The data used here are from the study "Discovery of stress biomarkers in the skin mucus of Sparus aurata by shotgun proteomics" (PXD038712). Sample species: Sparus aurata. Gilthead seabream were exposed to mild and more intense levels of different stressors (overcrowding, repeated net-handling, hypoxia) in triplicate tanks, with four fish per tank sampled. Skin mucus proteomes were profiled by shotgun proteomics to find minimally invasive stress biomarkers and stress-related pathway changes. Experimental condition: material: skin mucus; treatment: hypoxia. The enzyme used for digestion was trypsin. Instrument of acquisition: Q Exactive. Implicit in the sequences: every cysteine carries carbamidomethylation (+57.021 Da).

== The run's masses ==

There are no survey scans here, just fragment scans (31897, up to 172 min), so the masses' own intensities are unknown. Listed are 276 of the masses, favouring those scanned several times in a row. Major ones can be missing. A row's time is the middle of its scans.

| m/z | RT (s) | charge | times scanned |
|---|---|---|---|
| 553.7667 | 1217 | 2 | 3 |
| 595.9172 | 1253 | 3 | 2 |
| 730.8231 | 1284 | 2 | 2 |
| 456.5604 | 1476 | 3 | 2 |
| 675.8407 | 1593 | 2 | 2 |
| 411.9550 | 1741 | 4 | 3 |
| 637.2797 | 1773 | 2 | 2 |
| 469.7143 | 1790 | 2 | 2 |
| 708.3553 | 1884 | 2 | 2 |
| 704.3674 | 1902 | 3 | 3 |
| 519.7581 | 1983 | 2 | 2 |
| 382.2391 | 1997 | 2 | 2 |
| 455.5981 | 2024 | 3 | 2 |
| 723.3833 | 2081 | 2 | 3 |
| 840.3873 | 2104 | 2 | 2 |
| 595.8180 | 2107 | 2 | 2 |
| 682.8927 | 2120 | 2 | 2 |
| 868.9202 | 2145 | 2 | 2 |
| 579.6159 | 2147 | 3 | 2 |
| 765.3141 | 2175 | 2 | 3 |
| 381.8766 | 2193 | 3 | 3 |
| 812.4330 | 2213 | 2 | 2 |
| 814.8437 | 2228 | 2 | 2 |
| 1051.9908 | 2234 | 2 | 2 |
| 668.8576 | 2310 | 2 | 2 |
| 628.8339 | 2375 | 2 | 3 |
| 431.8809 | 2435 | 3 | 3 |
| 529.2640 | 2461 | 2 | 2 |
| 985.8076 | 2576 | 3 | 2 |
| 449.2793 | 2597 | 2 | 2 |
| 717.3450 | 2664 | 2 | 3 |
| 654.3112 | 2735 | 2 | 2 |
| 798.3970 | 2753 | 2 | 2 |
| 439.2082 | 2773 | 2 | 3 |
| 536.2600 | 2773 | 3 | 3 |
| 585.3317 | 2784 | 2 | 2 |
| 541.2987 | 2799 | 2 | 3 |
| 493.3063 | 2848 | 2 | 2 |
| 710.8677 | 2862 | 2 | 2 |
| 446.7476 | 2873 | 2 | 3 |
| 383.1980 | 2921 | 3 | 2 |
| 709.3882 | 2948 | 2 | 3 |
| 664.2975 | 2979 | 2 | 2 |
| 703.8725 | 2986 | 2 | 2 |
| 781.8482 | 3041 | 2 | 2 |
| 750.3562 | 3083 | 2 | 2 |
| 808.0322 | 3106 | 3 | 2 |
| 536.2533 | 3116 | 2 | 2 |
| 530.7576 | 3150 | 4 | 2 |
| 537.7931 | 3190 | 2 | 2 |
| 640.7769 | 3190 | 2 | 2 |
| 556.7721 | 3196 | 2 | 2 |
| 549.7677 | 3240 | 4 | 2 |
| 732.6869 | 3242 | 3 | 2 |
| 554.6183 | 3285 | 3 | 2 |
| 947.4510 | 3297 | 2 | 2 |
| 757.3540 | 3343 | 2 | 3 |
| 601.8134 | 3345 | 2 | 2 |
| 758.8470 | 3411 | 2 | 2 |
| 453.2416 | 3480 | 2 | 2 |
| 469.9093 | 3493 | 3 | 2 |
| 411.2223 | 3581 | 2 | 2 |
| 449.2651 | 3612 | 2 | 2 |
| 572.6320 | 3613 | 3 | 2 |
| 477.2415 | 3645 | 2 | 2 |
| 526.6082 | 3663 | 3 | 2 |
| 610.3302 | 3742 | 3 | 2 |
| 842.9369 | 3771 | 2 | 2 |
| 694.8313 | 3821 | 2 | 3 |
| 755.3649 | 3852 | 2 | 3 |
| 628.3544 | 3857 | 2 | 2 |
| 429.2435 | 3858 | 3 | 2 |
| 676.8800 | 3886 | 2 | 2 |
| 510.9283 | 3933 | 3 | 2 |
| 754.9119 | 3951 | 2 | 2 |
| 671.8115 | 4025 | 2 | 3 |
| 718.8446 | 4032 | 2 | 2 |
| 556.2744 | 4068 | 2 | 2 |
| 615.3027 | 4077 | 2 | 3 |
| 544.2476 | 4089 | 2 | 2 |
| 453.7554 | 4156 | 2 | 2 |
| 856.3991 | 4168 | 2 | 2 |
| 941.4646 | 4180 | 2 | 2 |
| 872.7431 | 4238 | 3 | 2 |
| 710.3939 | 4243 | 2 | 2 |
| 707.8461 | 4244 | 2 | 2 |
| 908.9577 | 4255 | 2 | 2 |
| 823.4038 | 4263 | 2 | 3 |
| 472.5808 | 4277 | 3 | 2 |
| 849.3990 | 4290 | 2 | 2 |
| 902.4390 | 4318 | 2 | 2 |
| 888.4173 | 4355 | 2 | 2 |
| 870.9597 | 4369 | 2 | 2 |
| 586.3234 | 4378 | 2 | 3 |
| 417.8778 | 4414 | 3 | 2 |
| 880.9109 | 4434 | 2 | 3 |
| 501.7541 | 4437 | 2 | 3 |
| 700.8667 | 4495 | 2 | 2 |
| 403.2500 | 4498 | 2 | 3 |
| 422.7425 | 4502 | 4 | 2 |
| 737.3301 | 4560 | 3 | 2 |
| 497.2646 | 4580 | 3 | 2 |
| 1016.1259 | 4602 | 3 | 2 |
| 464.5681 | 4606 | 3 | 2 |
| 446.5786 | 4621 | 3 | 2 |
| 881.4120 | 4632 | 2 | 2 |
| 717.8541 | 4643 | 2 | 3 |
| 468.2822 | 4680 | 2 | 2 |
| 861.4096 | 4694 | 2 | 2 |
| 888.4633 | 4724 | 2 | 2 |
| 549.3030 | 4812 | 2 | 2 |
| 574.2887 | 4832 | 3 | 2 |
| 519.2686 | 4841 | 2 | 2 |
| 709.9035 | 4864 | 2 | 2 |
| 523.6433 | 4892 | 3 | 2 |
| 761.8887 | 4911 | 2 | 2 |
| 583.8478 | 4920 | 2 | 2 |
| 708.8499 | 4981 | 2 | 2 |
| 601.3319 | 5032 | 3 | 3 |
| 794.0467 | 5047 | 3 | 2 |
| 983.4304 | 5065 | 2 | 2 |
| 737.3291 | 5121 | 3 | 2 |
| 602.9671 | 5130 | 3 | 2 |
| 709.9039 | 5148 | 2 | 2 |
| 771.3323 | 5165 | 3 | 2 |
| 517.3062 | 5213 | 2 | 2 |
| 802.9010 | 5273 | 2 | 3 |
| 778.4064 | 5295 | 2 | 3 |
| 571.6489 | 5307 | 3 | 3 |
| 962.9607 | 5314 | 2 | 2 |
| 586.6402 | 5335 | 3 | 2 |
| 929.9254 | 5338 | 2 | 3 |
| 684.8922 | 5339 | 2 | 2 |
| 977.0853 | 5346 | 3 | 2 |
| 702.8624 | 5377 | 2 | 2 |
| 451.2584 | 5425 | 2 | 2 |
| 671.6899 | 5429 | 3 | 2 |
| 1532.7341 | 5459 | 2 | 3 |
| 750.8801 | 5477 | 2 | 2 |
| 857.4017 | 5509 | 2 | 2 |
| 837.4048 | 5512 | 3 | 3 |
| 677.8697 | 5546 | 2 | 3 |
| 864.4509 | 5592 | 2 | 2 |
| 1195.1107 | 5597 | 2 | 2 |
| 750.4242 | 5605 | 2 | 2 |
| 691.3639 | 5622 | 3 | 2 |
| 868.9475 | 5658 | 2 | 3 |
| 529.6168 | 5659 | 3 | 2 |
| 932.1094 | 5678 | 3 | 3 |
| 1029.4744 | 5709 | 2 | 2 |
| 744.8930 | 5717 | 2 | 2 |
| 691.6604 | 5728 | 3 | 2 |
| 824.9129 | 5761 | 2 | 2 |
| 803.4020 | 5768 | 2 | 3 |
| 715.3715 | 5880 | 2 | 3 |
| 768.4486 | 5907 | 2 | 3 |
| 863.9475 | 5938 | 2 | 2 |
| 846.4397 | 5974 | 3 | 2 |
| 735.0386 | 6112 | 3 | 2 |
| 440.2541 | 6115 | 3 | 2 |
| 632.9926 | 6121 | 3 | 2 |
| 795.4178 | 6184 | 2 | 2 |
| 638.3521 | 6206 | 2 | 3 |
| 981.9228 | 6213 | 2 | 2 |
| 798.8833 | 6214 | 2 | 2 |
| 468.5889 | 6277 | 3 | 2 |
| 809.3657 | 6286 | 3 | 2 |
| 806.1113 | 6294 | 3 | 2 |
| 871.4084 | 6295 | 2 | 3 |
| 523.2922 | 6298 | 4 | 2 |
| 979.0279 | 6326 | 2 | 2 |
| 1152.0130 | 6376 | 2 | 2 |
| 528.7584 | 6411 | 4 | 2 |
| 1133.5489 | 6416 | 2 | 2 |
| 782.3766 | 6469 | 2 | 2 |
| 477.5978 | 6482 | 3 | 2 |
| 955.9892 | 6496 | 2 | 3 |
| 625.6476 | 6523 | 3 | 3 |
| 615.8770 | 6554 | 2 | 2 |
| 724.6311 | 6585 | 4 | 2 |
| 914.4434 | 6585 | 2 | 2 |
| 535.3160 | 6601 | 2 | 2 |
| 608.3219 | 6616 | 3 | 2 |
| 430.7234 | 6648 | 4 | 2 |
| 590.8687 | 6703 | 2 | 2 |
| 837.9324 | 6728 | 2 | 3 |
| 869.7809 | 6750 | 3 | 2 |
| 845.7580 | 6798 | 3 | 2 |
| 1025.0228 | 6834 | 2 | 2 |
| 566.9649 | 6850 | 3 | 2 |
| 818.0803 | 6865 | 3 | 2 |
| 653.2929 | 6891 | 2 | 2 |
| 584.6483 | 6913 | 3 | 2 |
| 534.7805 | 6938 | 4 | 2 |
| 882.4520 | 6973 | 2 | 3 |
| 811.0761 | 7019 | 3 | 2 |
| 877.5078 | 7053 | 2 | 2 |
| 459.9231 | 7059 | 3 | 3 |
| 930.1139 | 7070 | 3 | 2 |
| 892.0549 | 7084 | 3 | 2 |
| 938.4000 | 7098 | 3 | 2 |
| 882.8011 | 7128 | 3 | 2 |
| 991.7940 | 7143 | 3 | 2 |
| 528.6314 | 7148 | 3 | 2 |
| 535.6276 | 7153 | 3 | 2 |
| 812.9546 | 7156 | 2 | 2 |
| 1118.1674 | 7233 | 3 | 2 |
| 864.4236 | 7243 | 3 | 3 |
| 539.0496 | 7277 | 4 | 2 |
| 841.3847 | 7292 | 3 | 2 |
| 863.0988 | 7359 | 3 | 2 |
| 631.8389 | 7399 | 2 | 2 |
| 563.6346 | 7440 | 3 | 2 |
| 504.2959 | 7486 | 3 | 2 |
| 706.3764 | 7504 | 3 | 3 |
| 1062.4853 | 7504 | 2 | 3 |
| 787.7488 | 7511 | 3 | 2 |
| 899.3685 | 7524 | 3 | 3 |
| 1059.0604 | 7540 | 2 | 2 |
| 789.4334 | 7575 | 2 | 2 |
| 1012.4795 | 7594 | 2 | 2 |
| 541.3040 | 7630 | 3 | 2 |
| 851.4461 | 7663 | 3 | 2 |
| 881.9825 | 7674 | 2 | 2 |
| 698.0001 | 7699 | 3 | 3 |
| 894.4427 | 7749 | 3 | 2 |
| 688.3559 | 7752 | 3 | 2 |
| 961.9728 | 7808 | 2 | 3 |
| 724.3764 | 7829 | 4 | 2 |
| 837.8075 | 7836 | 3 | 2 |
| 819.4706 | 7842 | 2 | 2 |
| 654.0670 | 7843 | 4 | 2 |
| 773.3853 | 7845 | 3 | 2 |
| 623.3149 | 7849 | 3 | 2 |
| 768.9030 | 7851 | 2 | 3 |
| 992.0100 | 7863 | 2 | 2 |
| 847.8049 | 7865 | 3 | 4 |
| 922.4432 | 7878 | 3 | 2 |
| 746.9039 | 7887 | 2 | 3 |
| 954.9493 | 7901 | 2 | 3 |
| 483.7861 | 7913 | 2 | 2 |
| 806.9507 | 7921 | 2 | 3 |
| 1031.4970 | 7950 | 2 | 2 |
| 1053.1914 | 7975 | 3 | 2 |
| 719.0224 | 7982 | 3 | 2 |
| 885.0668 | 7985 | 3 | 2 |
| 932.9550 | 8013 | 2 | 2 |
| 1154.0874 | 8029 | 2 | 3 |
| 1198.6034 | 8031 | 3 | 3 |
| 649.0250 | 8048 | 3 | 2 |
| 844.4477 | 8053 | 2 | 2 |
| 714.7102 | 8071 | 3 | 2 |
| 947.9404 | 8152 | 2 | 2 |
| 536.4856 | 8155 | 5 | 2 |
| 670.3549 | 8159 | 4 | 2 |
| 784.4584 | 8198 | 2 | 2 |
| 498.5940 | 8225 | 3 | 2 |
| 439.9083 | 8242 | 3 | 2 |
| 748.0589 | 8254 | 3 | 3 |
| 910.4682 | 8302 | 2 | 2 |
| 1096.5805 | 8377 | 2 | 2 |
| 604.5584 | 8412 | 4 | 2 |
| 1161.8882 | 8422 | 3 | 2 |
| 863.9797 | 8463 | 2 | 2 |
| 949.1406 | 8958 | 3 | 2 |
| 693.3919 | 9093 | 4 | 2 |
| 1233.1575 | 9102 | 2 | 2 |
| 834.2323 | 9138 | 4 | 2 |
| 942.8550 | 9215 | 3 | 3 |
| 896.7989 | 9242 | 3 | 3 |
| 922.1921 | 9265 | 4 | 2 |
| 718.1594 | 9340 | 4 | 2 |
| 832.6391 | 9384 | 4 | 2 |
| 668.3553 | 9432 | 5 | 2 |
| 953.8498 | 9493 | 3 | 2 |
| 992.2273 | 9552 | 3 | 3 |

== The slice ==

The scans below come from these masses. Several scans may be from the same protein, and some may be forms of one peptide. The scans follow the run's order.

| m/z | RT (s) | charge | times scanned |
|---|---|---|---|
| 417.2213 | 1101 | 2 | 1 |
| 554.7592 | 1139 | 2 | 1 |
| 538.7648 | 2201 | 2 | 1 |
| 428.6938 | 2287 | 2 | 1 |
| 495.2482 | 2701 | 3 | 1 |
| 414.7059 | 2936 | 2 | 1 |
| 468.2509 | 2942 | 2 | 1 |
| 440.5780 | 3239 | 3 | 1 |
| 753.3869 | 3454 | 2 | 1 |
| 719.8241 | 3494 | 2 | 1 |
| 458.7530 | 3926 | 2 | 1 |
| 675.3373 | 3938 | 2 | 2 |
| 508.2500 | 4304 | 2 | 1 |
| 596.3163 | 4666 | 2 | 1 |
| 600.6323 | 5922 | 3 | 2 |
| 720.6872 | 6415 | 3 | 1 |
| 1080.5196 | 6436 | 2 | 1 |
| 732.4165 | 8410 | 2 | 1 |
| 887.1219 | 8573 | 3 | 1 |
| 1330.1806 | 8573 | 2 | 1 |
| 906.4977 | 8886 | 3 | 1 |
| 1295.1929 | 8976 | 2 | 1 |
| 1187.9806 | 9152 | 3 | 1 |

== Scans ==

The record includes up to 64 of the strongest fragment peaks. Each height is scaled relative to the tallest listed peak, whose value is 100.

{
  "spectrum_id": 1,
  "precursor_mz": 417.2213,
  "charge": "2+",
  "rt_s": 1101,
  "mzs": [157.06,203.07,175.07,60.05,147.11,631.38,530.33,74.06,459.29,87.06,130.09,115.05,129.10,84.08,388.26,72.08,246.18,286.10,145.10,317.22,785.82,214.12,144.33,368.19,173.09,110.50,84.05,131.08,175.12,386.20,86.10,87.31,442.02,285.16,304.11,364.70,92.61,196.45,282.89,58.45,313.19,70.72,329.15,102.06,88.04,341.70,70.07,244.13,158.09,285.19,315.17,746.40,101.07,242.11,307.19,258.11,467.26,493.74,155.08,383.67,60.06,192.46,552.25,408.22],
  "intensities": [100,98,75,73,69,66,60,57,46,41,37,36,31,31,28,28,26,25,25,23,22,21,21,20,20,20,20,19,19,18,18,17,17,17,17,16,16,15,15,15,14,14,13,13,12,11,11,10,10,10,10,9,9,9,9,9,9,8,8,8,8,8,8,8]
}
Matched peaks: y1 +K 147.11; y2 +V 246.18; y3 +A 317.22; y4 +A 388.26; y5 +A 459.29; y6 +A 530.33; y7 +T 631.38; y8 +D 746.40; b2 +SD 203.07; b3 +T 304.11; y1-H2O 129.10; y1-NH3 130.09; y7-H2O++ 307.19; y8-H2O++ 364.70; b3-H2O 286.10; a1 60.05; a2 175.07; prec-H2O++ 408.22; internal TA-CO 145.10; internal TA-H2O 155.08; internal TA 173.09; internal AAA 214.12; internal TAA 244.13; internal AAAA 285.16; internal AAAV 313.19; internal TAAA 315.17; Imm-V 72.08; Imm-T 74.06; Imm-K-NH3 84.08; Imm-D 88.04
Sequence: SDTAAAAVK
Match probability: 0.99
From: E1 ubiquitin-activating enzyme (uba1, A0A671UQN0)

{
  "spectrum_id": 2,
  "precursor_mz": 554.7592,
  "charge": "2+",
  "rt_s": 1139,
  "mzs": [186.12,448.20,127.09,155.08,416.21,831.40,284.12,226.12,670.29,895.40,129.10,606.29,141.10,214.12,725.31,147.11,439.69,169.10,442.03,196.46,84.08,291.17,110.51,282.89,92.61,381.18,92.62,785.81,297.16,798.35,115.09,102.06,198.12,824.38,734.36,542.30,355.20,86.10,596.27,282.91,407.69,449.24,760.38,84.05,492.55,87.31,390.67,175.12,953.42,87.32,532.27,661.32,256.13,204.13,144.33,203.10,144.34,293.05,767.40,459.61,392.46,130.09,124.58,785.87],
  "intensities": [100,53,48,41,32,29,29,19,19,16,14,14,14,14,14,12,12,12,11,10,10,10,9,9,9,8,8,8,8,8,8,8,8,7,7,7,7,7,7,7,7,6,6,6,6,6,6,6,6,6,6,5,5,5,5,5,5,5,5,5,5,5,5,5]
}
Matched peaks: y1 +K 147.11; y3 +SM[Oxidation] 381.18; y6 +AAM[Oxidation] 670.29; y7 +Q 798.35; y8 +P 895.40; y8++ 448.20; b2 +NV 214.12; y1-H2O 129.10; y1-NH3 130.09; y6-CH4SO 606.29; y7-CH4SO 734.36; y7-H2O++ 390.67; y8-CH4SO 831.40; y8-CH4SO++ 416.21; y8-NH3++ 439.69; a2 186.12; internal PQA 297.16; Imm-Q-NH3 84.05; Imm-K-NH3 84.08
Sequence: NVPQAAM[Oxidation]SM[Oxidation]K
Match probability: 0.99
From: D-3-phosphoglycerate dehydrogenase (PHGDH, A0A671YUI3)

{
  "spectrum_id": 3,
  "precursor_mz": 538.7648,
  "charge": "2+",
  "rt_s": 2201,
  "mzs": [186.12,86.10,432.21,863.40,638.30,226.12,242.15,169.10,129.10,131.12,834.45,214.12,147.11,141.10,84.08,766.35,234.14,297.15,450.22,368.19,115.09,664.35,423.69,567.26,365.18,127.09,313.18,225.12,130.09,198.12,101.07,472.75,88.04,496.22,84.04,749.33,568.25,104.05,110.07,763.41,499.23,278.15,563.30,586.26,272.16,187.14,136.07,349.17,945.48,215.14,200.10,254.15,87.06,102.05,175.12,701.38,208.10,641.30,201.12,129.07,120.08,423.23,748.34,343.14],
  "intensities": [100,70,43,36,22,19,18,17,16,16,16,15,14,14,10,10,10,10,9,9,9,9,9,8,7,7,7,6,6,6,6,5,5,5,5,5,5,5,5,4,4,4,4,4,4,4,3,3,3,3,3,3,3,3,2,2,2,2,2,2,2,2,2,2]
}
Compared with scan 2, this peptide measures about 31.99 Da lighter. The peaks in common include that scan's b2 and y1. Shifted by that mass, divided by the ion's charge: scan 2's y6 to 638.30, y7 to 766.35, y8 to 863.40, y8++ to 432.21.
Matched peaks: y1 +K 147.11; y2 +M 278.15; y3 +S 365.18; y4 +M 496.22; y5 +A 567.26; y6 +A 638.30; y7 +Q 766.35; y8 +P 863.40; y8++ 432.21; b2 +NV 214.12; y1-H2O 129.10; y1-NH3 130.09; y7-H2O 748.34; y7-NH3 749.33; y8-NH3++ 423.69; a1 87.06; a2 186.12; internal PQ-CO 198.12; internal QA 200.10; internal PQ 226.12; internal PQA 297.15; internal PQAA 368.19; internal PQAAM 499.23; internal PQAAMS 586.26; Imm-Q-NH3 84.04; Imm-K-NH3 84.08; Imm-Q 101.07; Imm-M 104.05
Sequence: NVPQAAMSMK
Match probability: 0.99
From: D-3-phosphoglycerate dehydrogenase (PHGDH, A0A671YUI3)

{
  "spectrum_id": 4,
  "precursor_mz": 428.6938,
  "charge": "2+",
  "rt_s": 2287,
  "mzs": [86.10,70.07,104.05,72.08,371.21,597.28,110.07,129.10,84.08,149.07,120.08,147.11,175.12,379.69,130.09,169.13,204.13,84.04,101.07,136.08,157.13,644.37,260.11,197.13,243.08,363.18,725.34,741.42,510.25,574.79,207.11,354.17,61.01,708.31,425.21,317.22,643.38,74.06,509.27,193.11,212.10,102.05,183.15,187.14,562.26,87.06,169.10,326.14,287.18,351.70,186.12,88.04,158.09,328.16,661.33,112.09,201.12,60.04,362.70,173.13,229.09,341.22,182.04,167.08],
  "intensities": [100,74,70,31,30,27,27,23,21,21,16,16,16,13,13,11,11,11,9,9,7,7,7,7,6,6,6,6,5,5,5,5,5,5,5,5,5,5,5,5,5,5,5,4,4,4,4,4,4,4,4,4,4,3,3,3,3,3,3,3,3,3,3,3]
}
Matched peaks: y1 +R 175.12; y3 +GM 363.18; y4 +F 510.25; y5 +S 597.28; y6 +Q 725.34; b2 +MQ 260.11; y1-NH3 158.09; y6-NH3 708.31; y6-H2O++ 354.17; b2-NH3 243.08; Imm-S 60.04; Imm-Q-NH3 84.04; Imm-Q 101.07; Imm-M 104.05; Imm-R-NH3 112.09; Imm-F 120.08
Sequence: MQSFGMR
Match probability: 0.99
From: D-3-phosphoglycerate dehydrogenase (PHGDH, A0A671YUI3)

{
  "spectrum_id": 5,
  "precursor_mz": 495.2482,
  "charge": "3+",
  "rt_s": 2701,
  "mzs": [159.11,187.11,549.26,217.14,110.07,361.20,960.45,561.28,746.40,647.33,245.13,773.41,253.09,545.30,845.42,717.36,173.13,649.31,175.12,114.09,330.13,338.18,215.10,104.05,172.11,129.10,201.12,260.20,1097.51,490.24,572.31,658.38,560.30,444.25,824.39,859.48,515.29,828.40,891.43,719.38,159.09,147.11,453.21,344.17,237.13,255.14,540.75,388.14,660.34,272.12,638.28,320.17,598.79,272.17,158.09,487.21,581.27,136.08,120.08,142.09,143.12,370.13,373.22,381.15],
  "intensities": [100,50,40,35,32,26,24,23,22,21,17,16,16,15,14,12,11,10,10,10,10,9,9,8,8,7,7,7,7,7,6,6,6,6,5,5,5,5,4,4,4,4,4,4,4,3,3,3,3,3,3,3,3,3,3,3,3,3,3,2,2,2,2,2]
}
Matched peaks: y1 +R 175.12; y2 +W 361.20; y3 +E 490.24; y4 +A 561.28; y5 +V 660.34; y6 +G 717.36; y7 +Q 845.42; y8 +D 960.45; y9 +H 1097.51; y9++ 549.26; y10++ +V 598.79; y11++ +T 649.31; b2 +SV 187.11; b8 824.39; y1-NH3 158.09; y2-NH3 344.17; y7-NH3 828.40; y9-NH3++ 540.75; a2 159.11; internal VT-CO 173.13; internal VT 201.12; internal VH 237.13; internal HD 253.09; internal TVH-H2O 320.17; internal TVH 338.18; internal HDQ 381.15; internal TVHD 453.21; Imm-H 110.07; Imm-W 159.09
Sequence: SVTVHDQGVAEWR
Match probability: 0.99
From: E1 ubiquitin-activating enzyme (uba1, A0A671UQN0)

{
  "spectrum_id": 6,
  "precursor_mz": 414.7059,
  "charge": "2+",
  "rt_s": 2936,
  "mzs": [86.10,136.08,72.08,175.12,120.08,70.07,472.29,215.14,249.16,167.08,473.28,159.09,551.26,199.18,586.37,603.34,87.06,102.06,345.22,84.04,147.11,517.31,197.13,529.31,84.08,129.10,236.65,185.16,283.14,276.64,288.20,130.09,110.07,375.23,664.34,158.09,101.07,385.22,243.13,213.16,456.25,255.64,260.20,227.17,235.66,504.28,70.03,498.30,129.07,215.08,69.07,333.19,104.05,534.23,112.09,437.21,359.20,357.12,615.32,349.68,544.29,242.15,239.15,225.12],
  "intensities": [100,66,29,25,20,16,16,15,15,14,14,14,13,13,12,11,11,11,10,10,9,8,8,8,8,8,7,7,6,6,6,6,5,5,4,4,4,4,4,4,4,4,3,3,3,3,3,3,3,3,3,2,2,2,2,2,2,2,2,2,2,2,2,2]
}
Matched peaks: y1 +R 175.12; y2 +I 288.20; y3 +S 375.23; y4 +P 472.29; y4++ 236.65; b3 +[Gln->pyro-Glu]-QMN 357.12; y1-NH3 158.09; a1 84.04; a2 215.08; Imm-P 70.07; Imm-L/I 86.10; Imm-N 87.06; Imm-Q 101.07; Imm-M 104.05; Imm-R-NH3 112.09
Sequence: [Gln->pyro-Glu]-QMNPSIR
Match probability: 0.99
From: E1 ubiquitin-activating enzyme (uba1, A0A671UQN0)

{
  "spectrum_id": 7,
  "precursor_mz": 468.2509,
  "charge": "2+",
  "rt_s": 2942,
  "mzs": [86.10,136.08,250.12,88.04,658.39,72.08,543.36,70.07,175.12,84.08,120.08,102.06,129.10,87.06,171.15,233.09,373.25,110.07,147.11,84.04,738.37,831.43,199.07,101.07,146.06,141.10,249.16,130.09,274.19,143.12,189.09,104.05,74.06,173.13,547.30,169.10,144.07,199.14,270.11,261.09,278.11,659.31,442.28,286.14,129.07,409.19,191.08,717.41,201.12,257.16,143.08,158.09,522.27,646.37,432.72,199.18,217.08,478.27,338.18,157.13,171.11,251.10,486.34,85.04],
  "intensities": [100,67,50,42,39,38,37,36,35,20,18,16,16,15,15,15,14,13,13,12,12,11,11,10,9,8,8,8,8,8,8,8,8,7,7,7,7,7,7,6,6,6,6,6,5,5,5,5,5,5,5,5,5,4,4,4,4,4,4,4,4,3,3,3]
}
Matched peaks: y1 +R 175.12; y2 +V 274.19; y3 +V 373.25; y4 +L 486.34; y5 +G 543.36; y6 +D 658.39; b2 +NY 278.11; y1-NH3 158.09; y2-NH3 257.16; b2-NH3 261.09; a1 87.06; a2 250.12; internal GL-CO 143.12; internal GL 171.11; internal VV-CO 171.15; internal VV 199.14; internal DGL 286.14; Imm-V 72.08; Imm-L/I 86.10; Imm-D 88.04; Imm-Y 136.08
Sequence: NYDGLVVR
Match probability: 0.99
From: D-3-phosphoglycerate dehydrogenase (PHGDH, A0A671YUI3)

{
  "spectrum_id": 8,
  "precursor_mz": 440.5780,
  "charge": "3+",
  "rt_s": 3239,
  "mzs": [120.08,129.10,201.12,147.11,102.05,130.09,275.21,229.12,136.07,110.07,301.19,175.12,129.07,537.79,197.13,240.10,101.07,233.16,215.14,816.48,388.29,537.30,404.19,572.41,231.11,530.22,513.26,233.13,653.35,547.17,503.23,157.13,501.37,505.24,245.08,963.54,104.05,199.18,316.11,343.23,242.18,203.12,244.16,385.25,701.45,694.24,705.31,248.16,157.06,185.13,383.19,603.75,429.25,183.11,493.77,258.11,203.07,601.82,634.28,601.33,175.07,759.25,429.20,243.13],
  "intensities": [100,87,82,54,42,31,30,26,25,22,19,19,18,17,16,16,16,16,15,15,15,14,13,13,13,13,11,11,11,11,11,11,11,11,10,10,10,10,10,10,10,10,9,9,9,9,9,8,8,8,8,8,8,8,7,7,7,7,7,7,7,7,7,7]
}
Matched peaks: y1 +K 147.11; y2 +K 275.21; y3 +I 388.29; y4 +L 501.37; y5 +A 572.41; y6 +E 701.45; y7 +D 816.48; y8 +F 963.54; b2 +VE 229.12; y1-H2O 129.10; y1-NH3 130.09; y9-H2O++ 537.30; y9-NH3++ 537.79; y10-H2O++ 601.82; a2 201.12; internal AL-CO 157.13; internal AL 185.13; internal EQ-H2O 240.10; internal IK 242.18; internal DE 245.08; internal EQ 258.11; internal DEA 316.11; internal DEAL 429.20; Imm-Q 101.07; Imm-E 102.05; Imm-F 120.08
Sequence: VEQFDEALIKK
Match probability: 0.99
From: E1 ubiquitin-activating enzyme (uba1, A0A671UQN0)

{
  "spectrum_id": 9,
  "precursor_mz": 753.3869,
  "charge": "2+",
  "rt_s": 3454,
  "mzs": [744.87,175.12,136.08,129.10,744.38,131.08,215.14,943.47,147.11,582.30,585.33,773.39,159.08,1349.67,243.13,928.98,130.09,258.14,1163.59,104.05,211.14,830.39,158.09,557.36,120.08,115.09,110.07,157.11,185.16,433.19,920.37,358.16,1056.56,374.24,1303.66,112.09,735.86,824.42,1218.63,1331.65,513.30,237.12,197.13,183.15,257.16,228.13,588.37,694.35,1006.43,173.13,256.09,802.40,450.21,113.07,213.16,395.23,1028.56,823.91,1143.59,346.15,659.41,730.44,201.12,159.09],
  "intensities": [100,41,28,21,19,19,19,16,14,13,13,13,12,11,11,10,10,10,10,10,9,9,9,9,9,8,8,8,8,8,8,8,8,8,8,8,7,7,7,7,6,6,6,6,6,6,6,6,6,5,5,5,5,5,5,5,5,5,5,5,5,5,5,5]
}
Matched peaks: y1 +R 175.12; y4 +SGM 450.21; y11 1218.63; y12 +M 1349.67; b7 830.39; b8 +L 943.47; b9 +I 1056.56; b10 +S 1143.59; b12 +GM 1331.65; y1-H2O 157.11; y1-NH3 158.09; y3-NH3 346.15; y4-NH3 433.19; a7 802.40; a9 1028.56; a12 1303.66; prec-H2O++ 744.38; prec-NH3++ 744.87; internal ISG 258.14; Imm-M 104.05; Imm-R-NH3 112.09
Sequence: RMQNSNVLISGMR
Match probability: 0.99
From: E1 ubiquitin-activating enzyme (uba1, A0A671UQN0)
Another precursor seems to contribute: SASTGTKEEDYENDAATIVQK, charge 3, m/z 753.02; its peaks: y1 147.11; b2 159.08; y3 374.24; y5 588.37; y6 659.41; y7 730.44; b10 1006.43

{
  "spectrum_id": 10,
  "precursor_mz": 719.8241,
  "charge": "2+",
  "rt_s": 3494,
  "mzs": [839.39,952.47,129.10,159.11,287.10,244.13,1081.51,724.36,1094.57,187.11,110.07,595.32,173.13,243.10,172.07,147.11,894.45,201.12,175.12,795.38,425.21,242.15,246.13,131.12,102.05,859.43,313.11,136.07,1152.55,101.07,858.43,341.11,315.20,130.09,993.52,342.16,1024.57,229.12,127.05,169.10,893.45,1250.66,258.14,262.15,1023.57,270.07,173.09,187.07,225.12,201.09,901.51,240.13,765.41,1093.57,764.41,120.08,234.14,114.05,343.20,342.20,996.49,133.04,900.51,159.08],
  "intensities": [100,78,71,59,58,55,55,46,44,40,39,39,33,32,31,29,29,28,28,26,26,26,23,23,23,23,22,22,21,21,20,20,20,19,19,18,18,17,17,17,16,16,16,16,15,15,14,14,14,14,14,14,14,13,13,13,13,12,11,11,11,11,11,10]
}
Matched peaks: y1 +R 175.12; y2 +S 262.15; y3 +Y 425.21; y5 +GL 595.32; y6 +E 724.36; y7 +D 839.39; y8 +I 952.47; y9 +E 1081.51; y10 +A 1152.55; b2 +GN 172.07; b3 +D 287.10; b3-NH3 270.07; b4-NH3 341.11; Imm-E 102.05; Imm-Y 136.07
Sequence: GNDAEIDEGLYSR
Match probability: 0.99
From: E1 ubiquitin-activating enzyme (uba1, A0A671UQN0)

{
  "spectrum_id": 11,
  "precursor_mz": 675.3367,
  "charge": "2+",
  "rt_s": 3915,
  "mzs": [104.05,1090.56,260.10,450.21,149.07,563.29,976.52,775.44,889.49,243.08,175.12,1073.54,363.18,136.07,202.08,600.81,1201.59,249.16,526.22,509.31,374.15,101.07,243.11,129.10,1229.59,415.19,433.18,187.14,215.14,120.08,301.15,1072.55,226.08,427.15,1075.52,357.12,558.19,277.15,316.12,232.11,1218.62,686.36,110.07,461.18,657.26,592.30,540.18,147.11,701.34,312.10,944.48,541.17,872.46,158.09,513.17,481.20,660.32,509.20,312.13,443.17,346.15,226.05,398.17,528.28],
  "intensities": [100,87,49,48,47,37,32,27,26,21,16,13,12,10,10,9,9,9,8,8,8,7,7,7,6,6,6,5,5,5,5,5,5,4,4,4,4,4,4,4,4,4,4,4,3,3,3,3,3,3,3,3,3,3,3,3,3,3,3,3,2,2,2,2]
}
Relative to scan 9, the neutral mass is about 156.10 Da lighter. The peaks in common include scan 9's y1, y4 and y11.
Matched peaks: y1 +R 175.12; y3 +GM 363.18; y4 +S 450.21; y5 +I 563.29; y7 +VL 775.44; y8 +N 889.49; y9 +S 976.52; y10 +N 1090.56; y11 +Q 1218.62; b2 +MQ 260.10; b3 +N 374.15; b4 +S 461.18; y1-NH3 158.09; y4-NH3 433.18; y8-NH3 872.46; y10-H2O 1072.55; y10-NH3 1073.54; y11-NH3 1201.59; y11-H2O++ 600.81; b2-NH3 243.08; b3-NH3 357.12; b4-H2O 443.17; b5-NH3 558.19; b6-NH3 657.26; a2 232.11; a3 346.15; internal NS 202.08; internal QN 243.11; internal SNV 301.15; internal NSN 316.12; internal NSNV 415.19; Imm-Q 101.07; Imm-M 104.05
Sequence: MQNSNVLISGMR
Match probability: 0.99
From: E1 ubiquitin-activating enzyme (uba1, A0A671UQN0)

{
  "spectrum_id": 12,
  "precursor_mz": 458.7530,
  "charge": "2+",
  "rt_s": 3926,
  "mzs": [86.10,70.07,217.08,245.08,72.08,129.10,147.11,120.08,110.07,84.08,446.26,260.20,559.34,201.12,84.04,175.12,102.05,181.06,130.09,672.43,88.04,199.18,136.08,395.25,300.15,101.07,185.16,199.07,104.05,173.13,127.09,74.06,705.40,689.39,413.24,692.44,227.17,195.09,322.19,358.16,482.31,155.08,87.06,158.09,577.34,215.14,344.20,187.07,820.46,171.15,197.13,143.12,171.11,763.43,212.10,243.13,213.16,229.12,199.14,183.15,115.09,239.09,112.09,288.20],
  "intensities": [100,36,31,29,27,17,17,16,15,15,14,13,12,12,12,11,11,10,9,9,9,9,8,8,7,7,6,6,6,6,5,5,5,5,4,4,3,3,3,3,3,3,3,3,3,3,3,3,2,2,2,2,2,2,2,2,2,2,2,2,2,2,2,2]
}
Matched peaks: y1 +K 147.11; y2 +I 260.20; y4 +GE 446.26; y5 +I 559.34; y6 +L 672.43; b2 +DE 245.08; b3 +L 358.16; y1-H2O 129.10; y1-NH3 130.09; a1 88.04; a2 217.08; internal IG-CO 143.12; internal IG 171.11; internal GE 187.07; internal LI-CO 199.18; internal EL-CO 215.14; internal LI 227.17; internal EL 243.13; internal IGE 300.15; internal ELIG 413.24; Imm-E-H2O 84.04; Imm-K-NH3 84.08; Imm-L/I 86.10; Imm-E 102.05
Sequence: DELIGEIK
Match probability: 0.99
From: D-3-phosphoglycerate dehydrogenase (PHGDH, A0A671YUI3)

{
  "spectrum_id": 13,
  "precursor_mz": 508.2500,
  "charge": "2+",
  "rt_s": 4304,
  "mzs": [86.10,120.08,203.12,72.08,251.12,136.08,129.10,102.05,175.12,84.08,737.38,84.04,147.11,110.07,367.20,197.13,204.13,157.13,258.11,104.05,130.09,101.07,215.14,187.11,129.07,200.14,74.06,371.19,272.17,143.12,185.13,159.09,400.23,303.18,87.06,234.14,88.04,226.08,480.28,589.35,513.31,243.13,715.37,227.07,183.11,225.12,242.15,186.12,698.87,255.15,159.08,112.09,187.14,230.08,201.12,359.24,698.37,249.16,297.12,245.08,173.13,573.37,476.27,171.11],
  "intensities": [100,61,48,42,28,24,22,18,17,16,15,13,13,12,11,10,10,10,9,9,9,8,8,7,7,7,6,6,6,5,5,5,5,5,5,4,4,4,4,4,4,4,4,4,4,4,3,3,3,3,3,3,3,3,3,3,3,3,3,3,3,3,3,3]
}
Matched peaks: y1 +K 147.11; y2 +G 204.13; y3 +Y 367.20; y4 +L 480.28; y7 +GAE 737.38; y1-H2O 129.10; y1-NH3 130.09; y2-H2O 186.12; y2-NH3 187.11; a2 251.12; internal GA-CO 101.07; internal GA 129.07; internal EL-CO 215.14; internal EL-H2O 225.12; internal EL 243.13; internal GAE 258.11; internal GAEL 371.19; Imm-E-H2O 84.04; Imm-K-NH3 84.08; Imm-L/I 86.10; Imm-E 102.05; Imm-M 104.05; Imm-F 120.08; Imm-Y 136.08
Sequence: FMGAELYGK
Match probability: 0.99
From: D-3-phosphoglycerate dehydrogenase (PHGDH, A0A671YUI3)

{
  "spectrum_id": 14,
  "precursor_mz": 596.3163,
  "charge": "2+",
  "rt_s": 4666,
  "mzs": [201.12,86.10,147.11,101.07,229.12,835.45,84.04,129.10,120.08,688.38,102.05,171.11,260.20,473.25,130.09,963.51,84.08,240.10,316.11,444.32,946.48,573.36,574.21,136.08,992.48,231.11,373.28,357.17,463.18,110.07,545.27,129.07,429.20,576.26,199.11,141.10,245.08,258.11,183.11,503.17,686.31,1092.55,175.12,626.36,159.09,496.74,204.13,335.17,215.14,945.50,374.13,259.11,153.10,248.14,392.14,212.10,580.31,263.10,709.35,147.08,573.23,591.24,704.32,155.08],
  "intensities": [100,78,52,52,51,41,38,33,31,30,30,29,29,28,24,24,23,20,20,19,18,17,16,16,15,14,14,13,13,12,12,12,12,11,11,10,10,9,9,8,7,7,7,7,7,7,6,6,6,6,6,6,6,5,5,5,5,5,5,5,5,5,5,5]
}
Compared with scan 8, the neutral mass is about 128.09 Da lighter. The peaks in common include scan 8's b2 and y1. Moved by the same mass: scan 8's y3 to 260.20 (y2 here), y4 to 373.28 (y3 here), y5 to 444.32 (y4 here), y6 to 573.36 (y5 here), y7 to 688.38 (y6 here).
Matched peaks: y1 +K 147.11; y2 +I 260.20; y3 +L 373.28; y4 +A 444.32; y5 +E 573.36; y6 +D 688.38; y7 +F 835.45; y8 +Q 963.51; y9 +E 1092.55; b2 +VE 229.12; b3 +Q 357.17; y1-H2O 129.10; y1-NH3 130.09; y8-H2O 945.50; y8-NH3 946.48; y8-H2O++ 473.25; a2 201.12; internal EQ-H2O 240.10; internal DE 245.08; internal EQ 258.11; internal FD 263.10; internal DEA 316.11; internal FDE-H2O 374.13; internal FDE 392.14; internal DEAL 429.20; internal FDEA 463.18; Imm-E-H2O 84.04; Imm-K-NH3 84.08; Imm-L/I 86.10; Imm-Q 101.07; Imm-E 102.05; Imm-F 120.08
Sequence: VEQFDEALIK
Match probability: 0.99
From: E1 ubiquitin-activating enzyme (uba1, A0A671UQN0)

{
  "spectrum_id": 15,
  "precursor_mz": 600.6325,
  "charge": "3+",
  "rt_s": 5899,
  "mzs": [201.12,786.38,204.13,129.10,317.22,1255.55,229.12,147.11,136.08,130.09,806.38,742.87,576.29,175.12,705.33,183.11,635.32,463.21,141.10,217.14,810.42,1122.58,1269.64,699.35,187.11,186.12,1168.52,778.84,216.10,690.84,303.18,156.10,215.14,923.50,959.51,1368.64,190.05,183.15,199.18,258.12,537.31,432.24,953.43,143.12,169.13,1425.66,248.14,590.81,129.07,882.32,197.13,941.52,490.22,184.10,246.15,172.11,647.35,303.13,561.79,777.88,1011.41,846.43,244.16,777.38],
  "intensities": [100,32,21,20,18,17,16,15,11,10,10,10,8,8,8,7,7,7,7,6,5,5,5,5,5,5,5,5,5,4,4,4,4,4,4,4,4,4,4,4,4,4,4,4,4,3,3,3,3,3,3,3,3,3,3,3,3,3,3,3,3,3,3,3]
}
Matched peaks: y1 +K 147.11; y2 +G 204.13; y3 +L 317.22; y4 +D 432.24; y7 +REE 846.43; y8 +L 959.51; y9 +Y 1122.58; y9++ 561.79; y10 +F 1269.64; y10++ 635.32; y11++ +Q 699.35; y12++ +S 742.87; y13++ +S 786.38; b2 +DL 229.12; b11 1368.64; y1-H2O 129.10; y1-NH3 130.09; y2-H2O 186.12; y2-NH3 187.11; y11-NH3++ 690.84; y13-H2O++ 777.38; y13-NH3++ 777.88; a2 201.12; internal SQ 216.10; internal SSQ 303.13; Imm-Y 136.08
Sequence: DLSSQFYLREEDLGK
Match probability: 0.99
From: E1 ubiquitin-activating enzyme (uba1, A0A671UQN0)

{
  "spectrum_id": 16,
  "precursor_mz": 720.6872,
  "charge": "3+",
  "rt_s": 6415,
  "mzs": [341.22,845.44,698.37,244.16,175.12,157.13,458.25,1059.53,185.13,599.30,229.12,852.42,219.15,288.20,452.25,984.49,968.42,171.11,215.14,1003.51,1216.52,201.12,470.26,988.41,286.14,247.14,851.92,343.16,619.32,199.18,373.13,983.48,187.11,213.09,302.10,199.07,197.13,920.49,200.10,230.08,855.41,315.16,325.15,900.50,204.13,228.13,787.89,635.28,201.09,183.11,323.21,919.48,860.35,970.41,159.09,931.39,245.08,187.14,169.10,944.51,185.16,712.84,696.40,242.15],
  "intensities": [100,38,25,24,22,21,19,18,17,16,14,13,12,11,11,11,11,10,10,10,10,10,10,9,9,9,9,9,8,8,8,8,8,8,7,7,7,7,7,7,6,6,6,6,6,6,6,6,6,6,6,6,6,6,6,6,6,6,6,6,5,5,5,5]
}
Matched peaks: y2 +PK 244.16; y3 +P 341.22; y3++ 171.11; y4 +E 470.26; y5 +E 599.30; y6 +V 698.37; y7 +F 845.44; y8 +V 944.51; y9 +D 1059.53; b2 +AL 185.13; b9 860.35; b10 +A 931.39; b11 +G 988.41; b13 +LD 1216.52; y3-H2O 323.21; y4-H2O 452.25; a2 157.13; internal LD-CO 201.12; internal VF-CO 219.15; internal LD 229.12; internal AGL 242.15; internal VF 247.14; internal GLD 286.14
Sequence: ALESGQCGGAGLDVFVEEPPK
Match probability: 0.90
From: D-3-phosphoglycerate dehydrogenase (PHGDH, A0A671YUI3)

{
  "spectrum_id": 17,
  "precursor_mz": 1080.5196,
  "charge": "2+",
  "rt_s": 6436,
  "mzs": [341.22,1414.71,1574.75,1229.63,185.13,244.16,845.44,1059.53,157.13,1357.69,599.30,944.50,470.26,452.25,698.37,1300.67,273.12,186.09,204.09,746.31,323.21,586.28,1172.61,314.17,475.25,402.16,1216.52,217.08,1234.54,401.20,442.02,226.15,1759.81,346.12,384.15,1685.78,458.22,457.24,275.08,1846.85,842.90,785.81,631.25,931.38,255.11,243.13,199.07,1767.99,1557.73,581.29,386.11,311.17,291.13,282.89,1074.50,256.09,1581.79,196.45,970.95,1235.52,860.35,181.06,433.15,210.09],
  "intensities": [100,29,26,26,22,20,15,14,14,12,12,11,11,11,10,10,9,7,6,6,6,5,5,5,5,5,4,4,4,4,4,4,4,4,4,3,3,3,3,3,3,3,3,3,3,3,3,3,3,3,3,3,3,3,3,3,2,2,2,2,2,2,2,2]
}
Same neutral mass as scan 16, in a different charge state and at about the same time. Shared peaks include that scan's y2, y3, y4, y5, y6, y7, y8 and y9.
Matched peaks: y2 +PK 244.16; y3 +P 341.22; y4 +E 470.26; y5 +E 599.30; y6 +V 698.37; y7 +F 845.44; y8 +V 944.50; y9 +D 1059.53; y10 +L 1172.61; y11 +G 1229.63; y12 +A 1300.67; y13 +G 1357.69; y14 +G 1414.71; y15 +C 1574.75; y17 +GQ 1759.81; y18 +S 1846.85; b2 +AL 185.13; b3 +E 314.17; b4 +S 401.20; b5 +G 458.22; b6 +Q 586.28; b7 +C 746.31; b9 +GG 860.35; b10 +A 931.38; b13 +GLD 1216.52; y2-H2O 226.15; y3-H2O 323.21; y4-H2O 452.25; y5-H2O 581.29; y15-NH3 1557.73; y16-NH3 1685.78; y16-H2O++ 842.90; a2 157.13; internal GQ 186.09; internal ES-H2O 199.07; internal ES 217.08; internal LE 243.13; internal SGQ-H2O 255.11; internal SGQ 273.12; internal CGG 275.08; internal GQC 346.12; internal ESGQ 402.16; internal SGQC 433.15
Sequence: ALESGQCGGAGLDVFVEEPPK
Match probability: 0.99
From: D-3-phosphoglycerate dehydrogenase (PHGDH, A0A671YUI3)

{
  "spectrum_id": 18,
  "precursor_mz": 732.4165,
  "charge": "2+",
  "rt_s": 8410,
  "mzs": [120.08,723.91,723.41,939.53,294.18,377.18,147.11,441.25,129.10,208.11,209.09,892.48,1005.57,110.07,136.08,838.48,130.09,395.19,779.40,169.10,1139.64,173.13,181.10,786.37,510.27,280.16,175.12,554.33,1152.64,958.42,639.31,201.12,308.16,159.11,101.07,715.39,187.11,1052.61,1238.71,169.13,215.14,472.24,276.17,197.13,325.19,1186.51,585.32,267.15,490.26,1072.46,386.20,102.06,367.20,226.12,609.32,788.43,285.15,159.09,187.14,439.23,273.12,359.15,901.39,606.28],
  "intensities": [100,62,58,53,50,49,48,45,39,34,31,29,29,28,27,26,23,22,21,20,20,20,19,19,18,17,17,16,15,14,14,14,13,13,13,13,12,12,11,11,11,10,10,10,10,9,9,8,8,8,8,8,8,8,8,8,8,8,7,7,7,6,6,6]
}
Matched peaks: y1 +K 147.11; y2 +F 294.18; y3 +F 441.25; y4 +L 554.33; y7 +GNL 838.48; y8 +T 939.53; y9 +L 1052.61; y10 +S 1139.64; y11 +V 1238.71; b2 +QP 226.12; b3 +V 325.19; y1-H2O 129.10; y1-NH3 130.09; y2-H2O 276.17; b2-H2O 208.11; b2-NH3 209.09; b3-NH3 308.16; b4-NH3 395.19; b6-NH3 609.32; b8-H2O 779.40; b9-H2O 892.48; b10-H2O 1005.57; b11-H2O 1152.64; a1 101.07; prec-H2O++ 723.41; internal VS-CO 159.11; internal VS-H2O 169.10; internal PV-CO 169.13; internal SL-CO 173.13; internal VS 187.11; internal LT-CO 187.14; internal PV 197.13; internal SL 201.12; internal LT 215.14; internal TGN 273.12; internal GNL 285.15; internal LTGN 386.20; Imm-F 120.08; prec-H2O++ isotope 723.91
Sequence: QPVSLTGNLLFFK
Match probability: 0.99
From: D-3-phosphoglycerate dehydrogenase (PHGDH, A0A671YUI3)

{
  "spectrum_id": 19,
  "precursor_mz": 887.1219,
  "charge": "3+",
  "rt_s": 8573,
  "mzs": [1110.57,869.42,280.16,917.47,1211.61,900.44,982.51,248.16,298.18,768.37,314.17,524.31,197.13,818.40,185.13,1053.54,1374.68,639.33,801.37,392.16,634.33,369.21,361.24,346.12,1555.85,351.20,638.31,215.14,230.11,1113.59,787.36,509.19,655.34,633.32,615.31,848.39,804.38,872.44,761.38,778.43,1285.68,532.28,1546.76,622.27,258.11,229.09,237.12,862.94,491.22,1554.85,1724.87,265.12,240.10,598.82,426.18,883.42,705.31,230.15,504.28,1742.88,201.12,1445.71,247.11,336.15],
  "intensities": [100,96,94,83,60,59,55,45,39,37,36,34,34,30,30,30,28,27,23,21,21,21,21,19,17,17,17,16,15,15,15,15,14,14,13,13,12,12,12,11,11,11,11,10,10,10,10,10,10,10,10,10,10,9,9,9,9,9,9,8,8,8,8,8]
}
Matched peaks: y2 +TK 248.16; y3 +I 361.24; y4 +Y 524.31; y5 +D 639.33; y6 +E 768.37; y7 +T 869.42; y8 +L 982.51; y9 +A 1053.54; y10 +G 1110.57; y11 +T 1211.61; y12 +Y 1374.68; y13 +A 1445.71; y14 +T 1546.76; y16 +PV 1742.88; b2 +LA 185.13; b3 +E 314.17; b6 +LNN 655.34; b7 +Y 818.40; b8 +V 917.47; b10 +PV 1113.59; b12 +TA 1285.68; y2-H2O 230.15; y16-H2O 1724.87; y16-H2O++ 862.94; b6-NH3 638.31; b7-NH3 801.37; b8-NH3 900.44; internal VP 197.13; internal VT 201.12; internal LT 215.14; internal NN 229.09; internal TGA 230.11; internal YT-CO 237.12; internal YT-H2O 247.11; internal YT 265.12; internal PVT-H2O 280.16; internal PVT 298.18; internal TAY 336.15; internal TED 346.12; internal PVTA 369.21; internal NNY 392.16; internal NNYV 491.22; internal TEDY 509.19; internal PVTAY 532.28; internal PVTAYT 633.32
Sequence: LAELNNYVPVTAYTGALTEDYITK
Match probability: 0.99
From: E1 ubiquitin-activating enzyme (uba1, A0A671UQN0)

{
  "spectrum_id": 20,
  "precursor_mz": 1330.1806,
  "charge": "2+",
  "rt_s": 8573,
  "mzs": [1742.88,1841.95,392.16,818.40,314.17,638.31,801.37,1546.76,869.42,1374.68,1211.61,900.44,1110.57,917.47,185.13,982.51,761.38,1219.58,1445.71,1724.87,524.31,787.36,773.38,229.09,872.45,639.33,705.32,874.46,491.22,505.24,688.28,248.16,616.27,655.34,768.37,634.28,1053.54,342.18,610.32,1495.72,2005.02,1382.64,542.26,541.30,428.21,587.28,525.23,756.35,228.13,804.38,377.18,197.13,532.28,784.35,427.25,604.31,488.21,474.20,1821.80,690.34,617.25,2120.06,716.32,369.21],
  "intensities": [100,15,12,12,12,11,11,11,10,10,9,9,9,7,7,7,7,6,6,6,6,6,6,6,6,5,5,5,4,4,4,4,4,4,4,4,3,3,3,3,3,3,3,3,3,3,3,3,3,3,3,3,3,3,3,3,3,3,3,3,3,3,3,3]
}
Same neutral mass as scan 19, at another charge and at about the same time. The peaks in common include that scan's y8, y9, y10, y11, y12, y13, y14 and y16.
Matched peaks: y2 +TK 248.16; y4 +YI 524.31; y6 +ED 768.37; y7 +T 869.42; y8 +L 982.51; y9 +A 1053.54; y10 +G 1110.57; y11 +T 1211.61; y12 +Y 1374.68; y13 +A 1445.71; y14 +T 1546.76; y16 +PV 1742.88; y17 +V 1841.95; y18 +Y 2005.02; b2 +LA 185.13; b3 +E 314.17; b4 +L 427.25; b5 +N 541.30; b6 +N 655.34; b7 +Y 818.40; b8 +V 917.47; y16-H2O 1724.87; b6-NH3 638.31; b7-NH3 801.37; b8-NH3 900.44; internal VP 197.13; internal LN 228.13; internal NN 229.09; internal LNN 342.18; internal PVTA 369.21; internal NYV 377.18; internal NNY 392.16; internal AELN 428.21; internal NNYV 491.22; internal LNNY 505.24; internal PVTAY 532.28
Sequence: LAELNNYVPVTAYTGALTEDYITK
Match probability: 0.99
From: E1 ubiquitin-activating enzyme (uba1, A0A671UQN0)

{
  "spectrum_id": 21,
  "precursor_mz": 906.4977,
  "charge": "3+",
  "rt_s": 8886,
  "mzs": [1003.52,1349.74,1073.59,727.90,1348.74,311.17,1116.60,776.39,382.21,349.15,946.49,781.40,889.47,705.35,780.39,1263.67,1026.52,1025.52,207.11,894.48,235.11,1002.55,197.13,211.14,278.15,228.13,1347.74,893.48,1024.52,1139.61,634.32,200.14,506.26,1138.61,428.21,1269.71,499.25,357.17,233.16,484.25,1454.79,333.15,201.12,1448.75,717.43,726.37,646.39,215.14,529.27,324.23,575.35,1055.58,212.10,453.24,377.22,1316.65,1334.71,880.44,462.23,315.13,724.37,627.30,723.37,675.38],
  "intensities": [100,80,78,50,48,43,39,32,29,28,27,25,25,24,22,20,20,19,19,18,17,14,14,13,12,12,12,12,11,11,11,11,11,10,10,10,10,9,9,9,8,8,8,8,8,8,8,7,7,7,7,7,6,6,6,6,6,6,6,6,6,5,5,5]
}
Matched peaks: y2 +MK 278.15; y3 +V 377.22; y4 +E 506.26; y5 +Q 634.32; y6 +A 705.35; y7 +A 776.39; y9 +GL 946.49; y10 +G 1003.52; y11 +I 1116.60; y12 +F 1263.67; y13 +A 1334.71; y14 +N 1448.75; b5 575.35; b6 +A 646.39; b7 +A 717.43; b9 +GD 889.47; b10 +L 1002.55; b11 +A 1073.59; b13 +PV 1269.71; b15 +NA 1454.79; b15++ 727.90; b11-H2O 1055.58; internal PV 197.13; internal LS 201.12; internal SF-CO 207.11; internal IGG 228.13; internal SF 235.11; internal PVN 311.17; internal AAGD 315.13; internal NAF 333.15; internal QEV 357.17; internal APVN 382.21; internal AQEV 428.21; internal PVNAF 529.27
Sequence: KLSFVAAGDLAPVNAFIGGLAAQEVMK
Match probability: 0.99
From: E1 ubiquitin-activating enzyme (uba1, A0A671UQN0)

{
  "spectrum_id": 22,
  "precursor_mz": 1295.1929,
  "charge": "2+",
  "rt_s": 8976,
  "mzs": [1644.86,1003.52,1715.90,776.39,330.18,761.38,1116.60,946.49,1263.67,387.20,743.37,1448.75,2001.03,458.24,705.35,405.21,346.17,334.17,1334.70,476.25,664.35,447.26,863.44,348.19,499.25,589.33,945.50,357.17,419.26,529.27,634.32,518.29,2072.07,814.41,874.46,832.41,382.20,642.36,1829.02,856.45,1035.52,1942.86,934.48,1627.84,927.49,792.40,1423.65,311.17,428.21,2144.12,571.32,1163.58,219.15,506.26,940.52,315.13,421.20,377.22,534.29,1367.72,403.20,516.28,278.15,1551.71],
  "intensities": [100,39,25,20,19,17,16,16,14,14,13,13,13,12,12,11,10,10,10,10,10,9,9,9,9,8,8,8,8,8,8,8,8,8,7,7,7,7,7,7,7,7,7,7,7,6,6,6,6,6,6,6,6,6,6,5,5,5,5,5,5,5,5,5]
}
Compared with scan 21, this peptide measures about 128.10 Da lighter. Recurring here: that scan's y6, y7, y9, y10, y11, y12, y13 and y14. Shifted by that mass: scan 21's b5 to 447.26 (b4 here), b6 to 518.29 (b5 here), b7 to 589.33 (b6 here), b9 to 761.38 (b8 here), b10 to 874.46 (b9 here).
Matched peaks: y2 +MK 278.15; y3 +V 377.22; y4 +E 506.26; y5 +Q 634.32; y6 +A 705.35; y7 +A 776.39; y9 +GL 946.49; y10 +G 1003.52; y11 +I 1116.60; y12 +F 1263.67; y13 +A 1334.70; y14 +N 1448.75; y16 +PV 1644.86; y17 +A 1715.90; y20 +GDL 2001.03; y21 +A 2072.07; b3 +LSF 348.19; b4 +V 447.26; b5 +A 518.29; b6 +A 589.33; b8 +GD 761.38; b9 +L 874.46; b10 +A 945.50; y16-NH3 1627.84; b3-H2O 330.18; b6-H2O 571.32; b8-H2O 743.37; b9-H2O 856.45; b10-H2O 927.49; a4 419.26; internal PVN 311.17; internal AAGD 315.13; internal SFV 334.17; internal QEV 357.17; internal APVN 382.20; internal SFVA 405.21; internal AQEV 428.21; internal PVNAF 529.27; internal PVNAFI 642.36
Sequence: LSFVAAGDLAPVNAFIGGLAAQEVMK
Match probability: 0.99
From: E1 ubiquitin-activating enzyme (uba1, A0A671UQN0)

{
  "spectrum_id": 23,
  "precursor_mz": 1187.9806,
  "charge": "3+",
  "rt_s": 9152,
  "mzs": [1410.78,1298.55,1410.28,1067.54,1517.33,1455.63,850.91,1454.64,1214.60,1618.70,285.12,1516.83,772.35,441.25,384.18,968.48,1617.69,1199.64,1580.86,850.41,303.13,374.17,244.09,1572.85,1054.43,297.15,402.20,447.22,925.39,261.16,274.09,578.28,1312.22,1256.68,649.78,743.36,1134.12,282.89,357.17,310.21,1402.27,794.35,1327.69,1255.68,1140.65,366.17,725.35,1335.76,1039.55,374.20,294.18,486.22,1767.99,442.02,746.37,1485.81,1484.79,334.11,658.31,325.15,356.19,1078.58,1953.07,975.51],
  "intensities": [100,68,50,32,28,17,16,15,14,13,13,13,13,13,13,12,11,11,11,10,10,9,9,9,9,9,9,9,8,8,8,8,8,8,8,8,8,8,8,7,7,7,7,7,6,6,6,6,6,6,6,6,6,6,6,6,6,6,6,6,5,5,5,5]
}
Matched peaks: y2 +FK 294.18; y3 +F 441.25; y12 1335.76; y17 1953.07; y25++ 1410.28; y28++ +GGV 1516.83; y29++ +Q 1580.86; b4 303.13; b5 +V 402.20; b9 743.36; b4-H2O 285.12; b5-H2O 384.18; b9-H2O 725.35; a5 374.20; internal PVL 310.21; y25++ isotope 1410.78; y28++ isotope 1517.33
Sequence: ASGSVQGGVPVLLELSDSVFRQPVSLTGNLLFFK
Match probability: 0.90
From: D-3-phosphoglycerate dehydrogenase (PHGDH, A0A671YUI3)
Another precursor seems to contribute: SAIRDDNPVVFLENELMYGVPFEMSEESQSK, charge 3, m/z 1187.55; its peaks: y5 578.28; b6 658.31; b7 772.35; y7 794.35; y8 925.39; b9 968.48; y9 1054.43; b10 1067.54; b11 1214.60; y11 1298.55; b12 1327.69; y13 1454.64; y14 1617.69

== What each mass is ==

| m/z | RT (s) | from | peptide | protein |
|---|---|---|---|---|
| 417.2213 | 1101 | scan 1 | SDTAAAAVK | uba1 |
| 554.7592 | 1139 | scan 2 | NVPQAAM[Oxidation]SM[Oxidation]K | PHGDH |
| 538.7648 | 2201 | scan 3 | NVPQAAMSMK | PHGDH |
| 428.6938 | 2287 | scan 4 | MQSFGMR | PHGDH |
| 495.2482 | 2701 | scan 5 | SVTVHDQGVAEWR | uba1 |
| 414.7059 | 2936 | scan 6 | [Gln->pyro-Glu]-QMNPSIR | uba1 |
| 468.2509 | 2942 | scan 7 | NYDGLVVR | PHGDH |
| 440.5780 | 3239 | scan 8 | VEQFDEALIKK | uba1 |
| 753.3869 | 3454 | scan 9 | RMQNSNVLISGMR | uba1 |
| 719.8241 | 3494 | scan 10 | GNDAEIDEGLYSR | uba1 |
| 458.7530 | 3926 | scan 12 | DELIGEIK | PHGDH |
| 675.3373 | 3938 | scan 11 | MQNSNVLISGMR | uba1 |
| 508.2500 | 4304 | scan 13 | FMGAELYGK | PHGDH |
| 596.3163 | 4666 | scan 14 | VEQFDEALIK | uba1 |
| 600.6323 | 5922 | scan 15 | DLSSQFYLREEDLGK | uba1 |
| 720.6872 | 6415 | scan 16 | ALESGQCGGAGLDVFVEEPPK | PHGDH |
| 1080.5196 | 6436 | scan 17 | ALESGQCGGAGLDVFVEEPPK | PHGDH |
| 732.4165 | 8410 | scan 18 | QPVSLTGNLLFFK | PHGDH |
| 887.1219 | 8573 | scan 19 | LAELNNYVPVTAYTGALTEDYITK | uba1 |
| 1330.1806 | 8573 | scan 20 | LAELNNYVPVTAYTGALTEDYITK | uba1 |
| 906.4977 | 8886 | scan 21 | KLSFVAAGDLAPVNAFIGGLAAQEVMK | uba1 |
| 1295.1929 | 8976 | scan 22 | LSFVAAGDLAPVNAFIGGLAAQEVMK | uba1 |
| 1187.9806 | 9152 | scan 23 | ASGSVQGGVPVLLELSDSVFRQPVSLTGNLLFFK | PHGDH |

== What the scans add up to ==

- Scans 1, 5, 6, 8, 9, 10, 11, 14, 15, 19, 20, 21 and 22: 12 peptides of E1 ubiquitin-activating enzyme (uba1, A0A671UQN0). These scans cover residues 78-90, 102-114, 131-158, 168-191, 408-444 and 562-577 of its 1090 residues.
- Scans 2, 3, 4, 7, 12, 13, 16, 17, 18 and 23: 8 peptides of D-3-phosphoglycerate dehydrogenase (PHGDH, A0A671YUI3). These scans cover residues 39-54, 120-129, 138-146, 164-170, 248-268 and 432-465 of its 528 residues.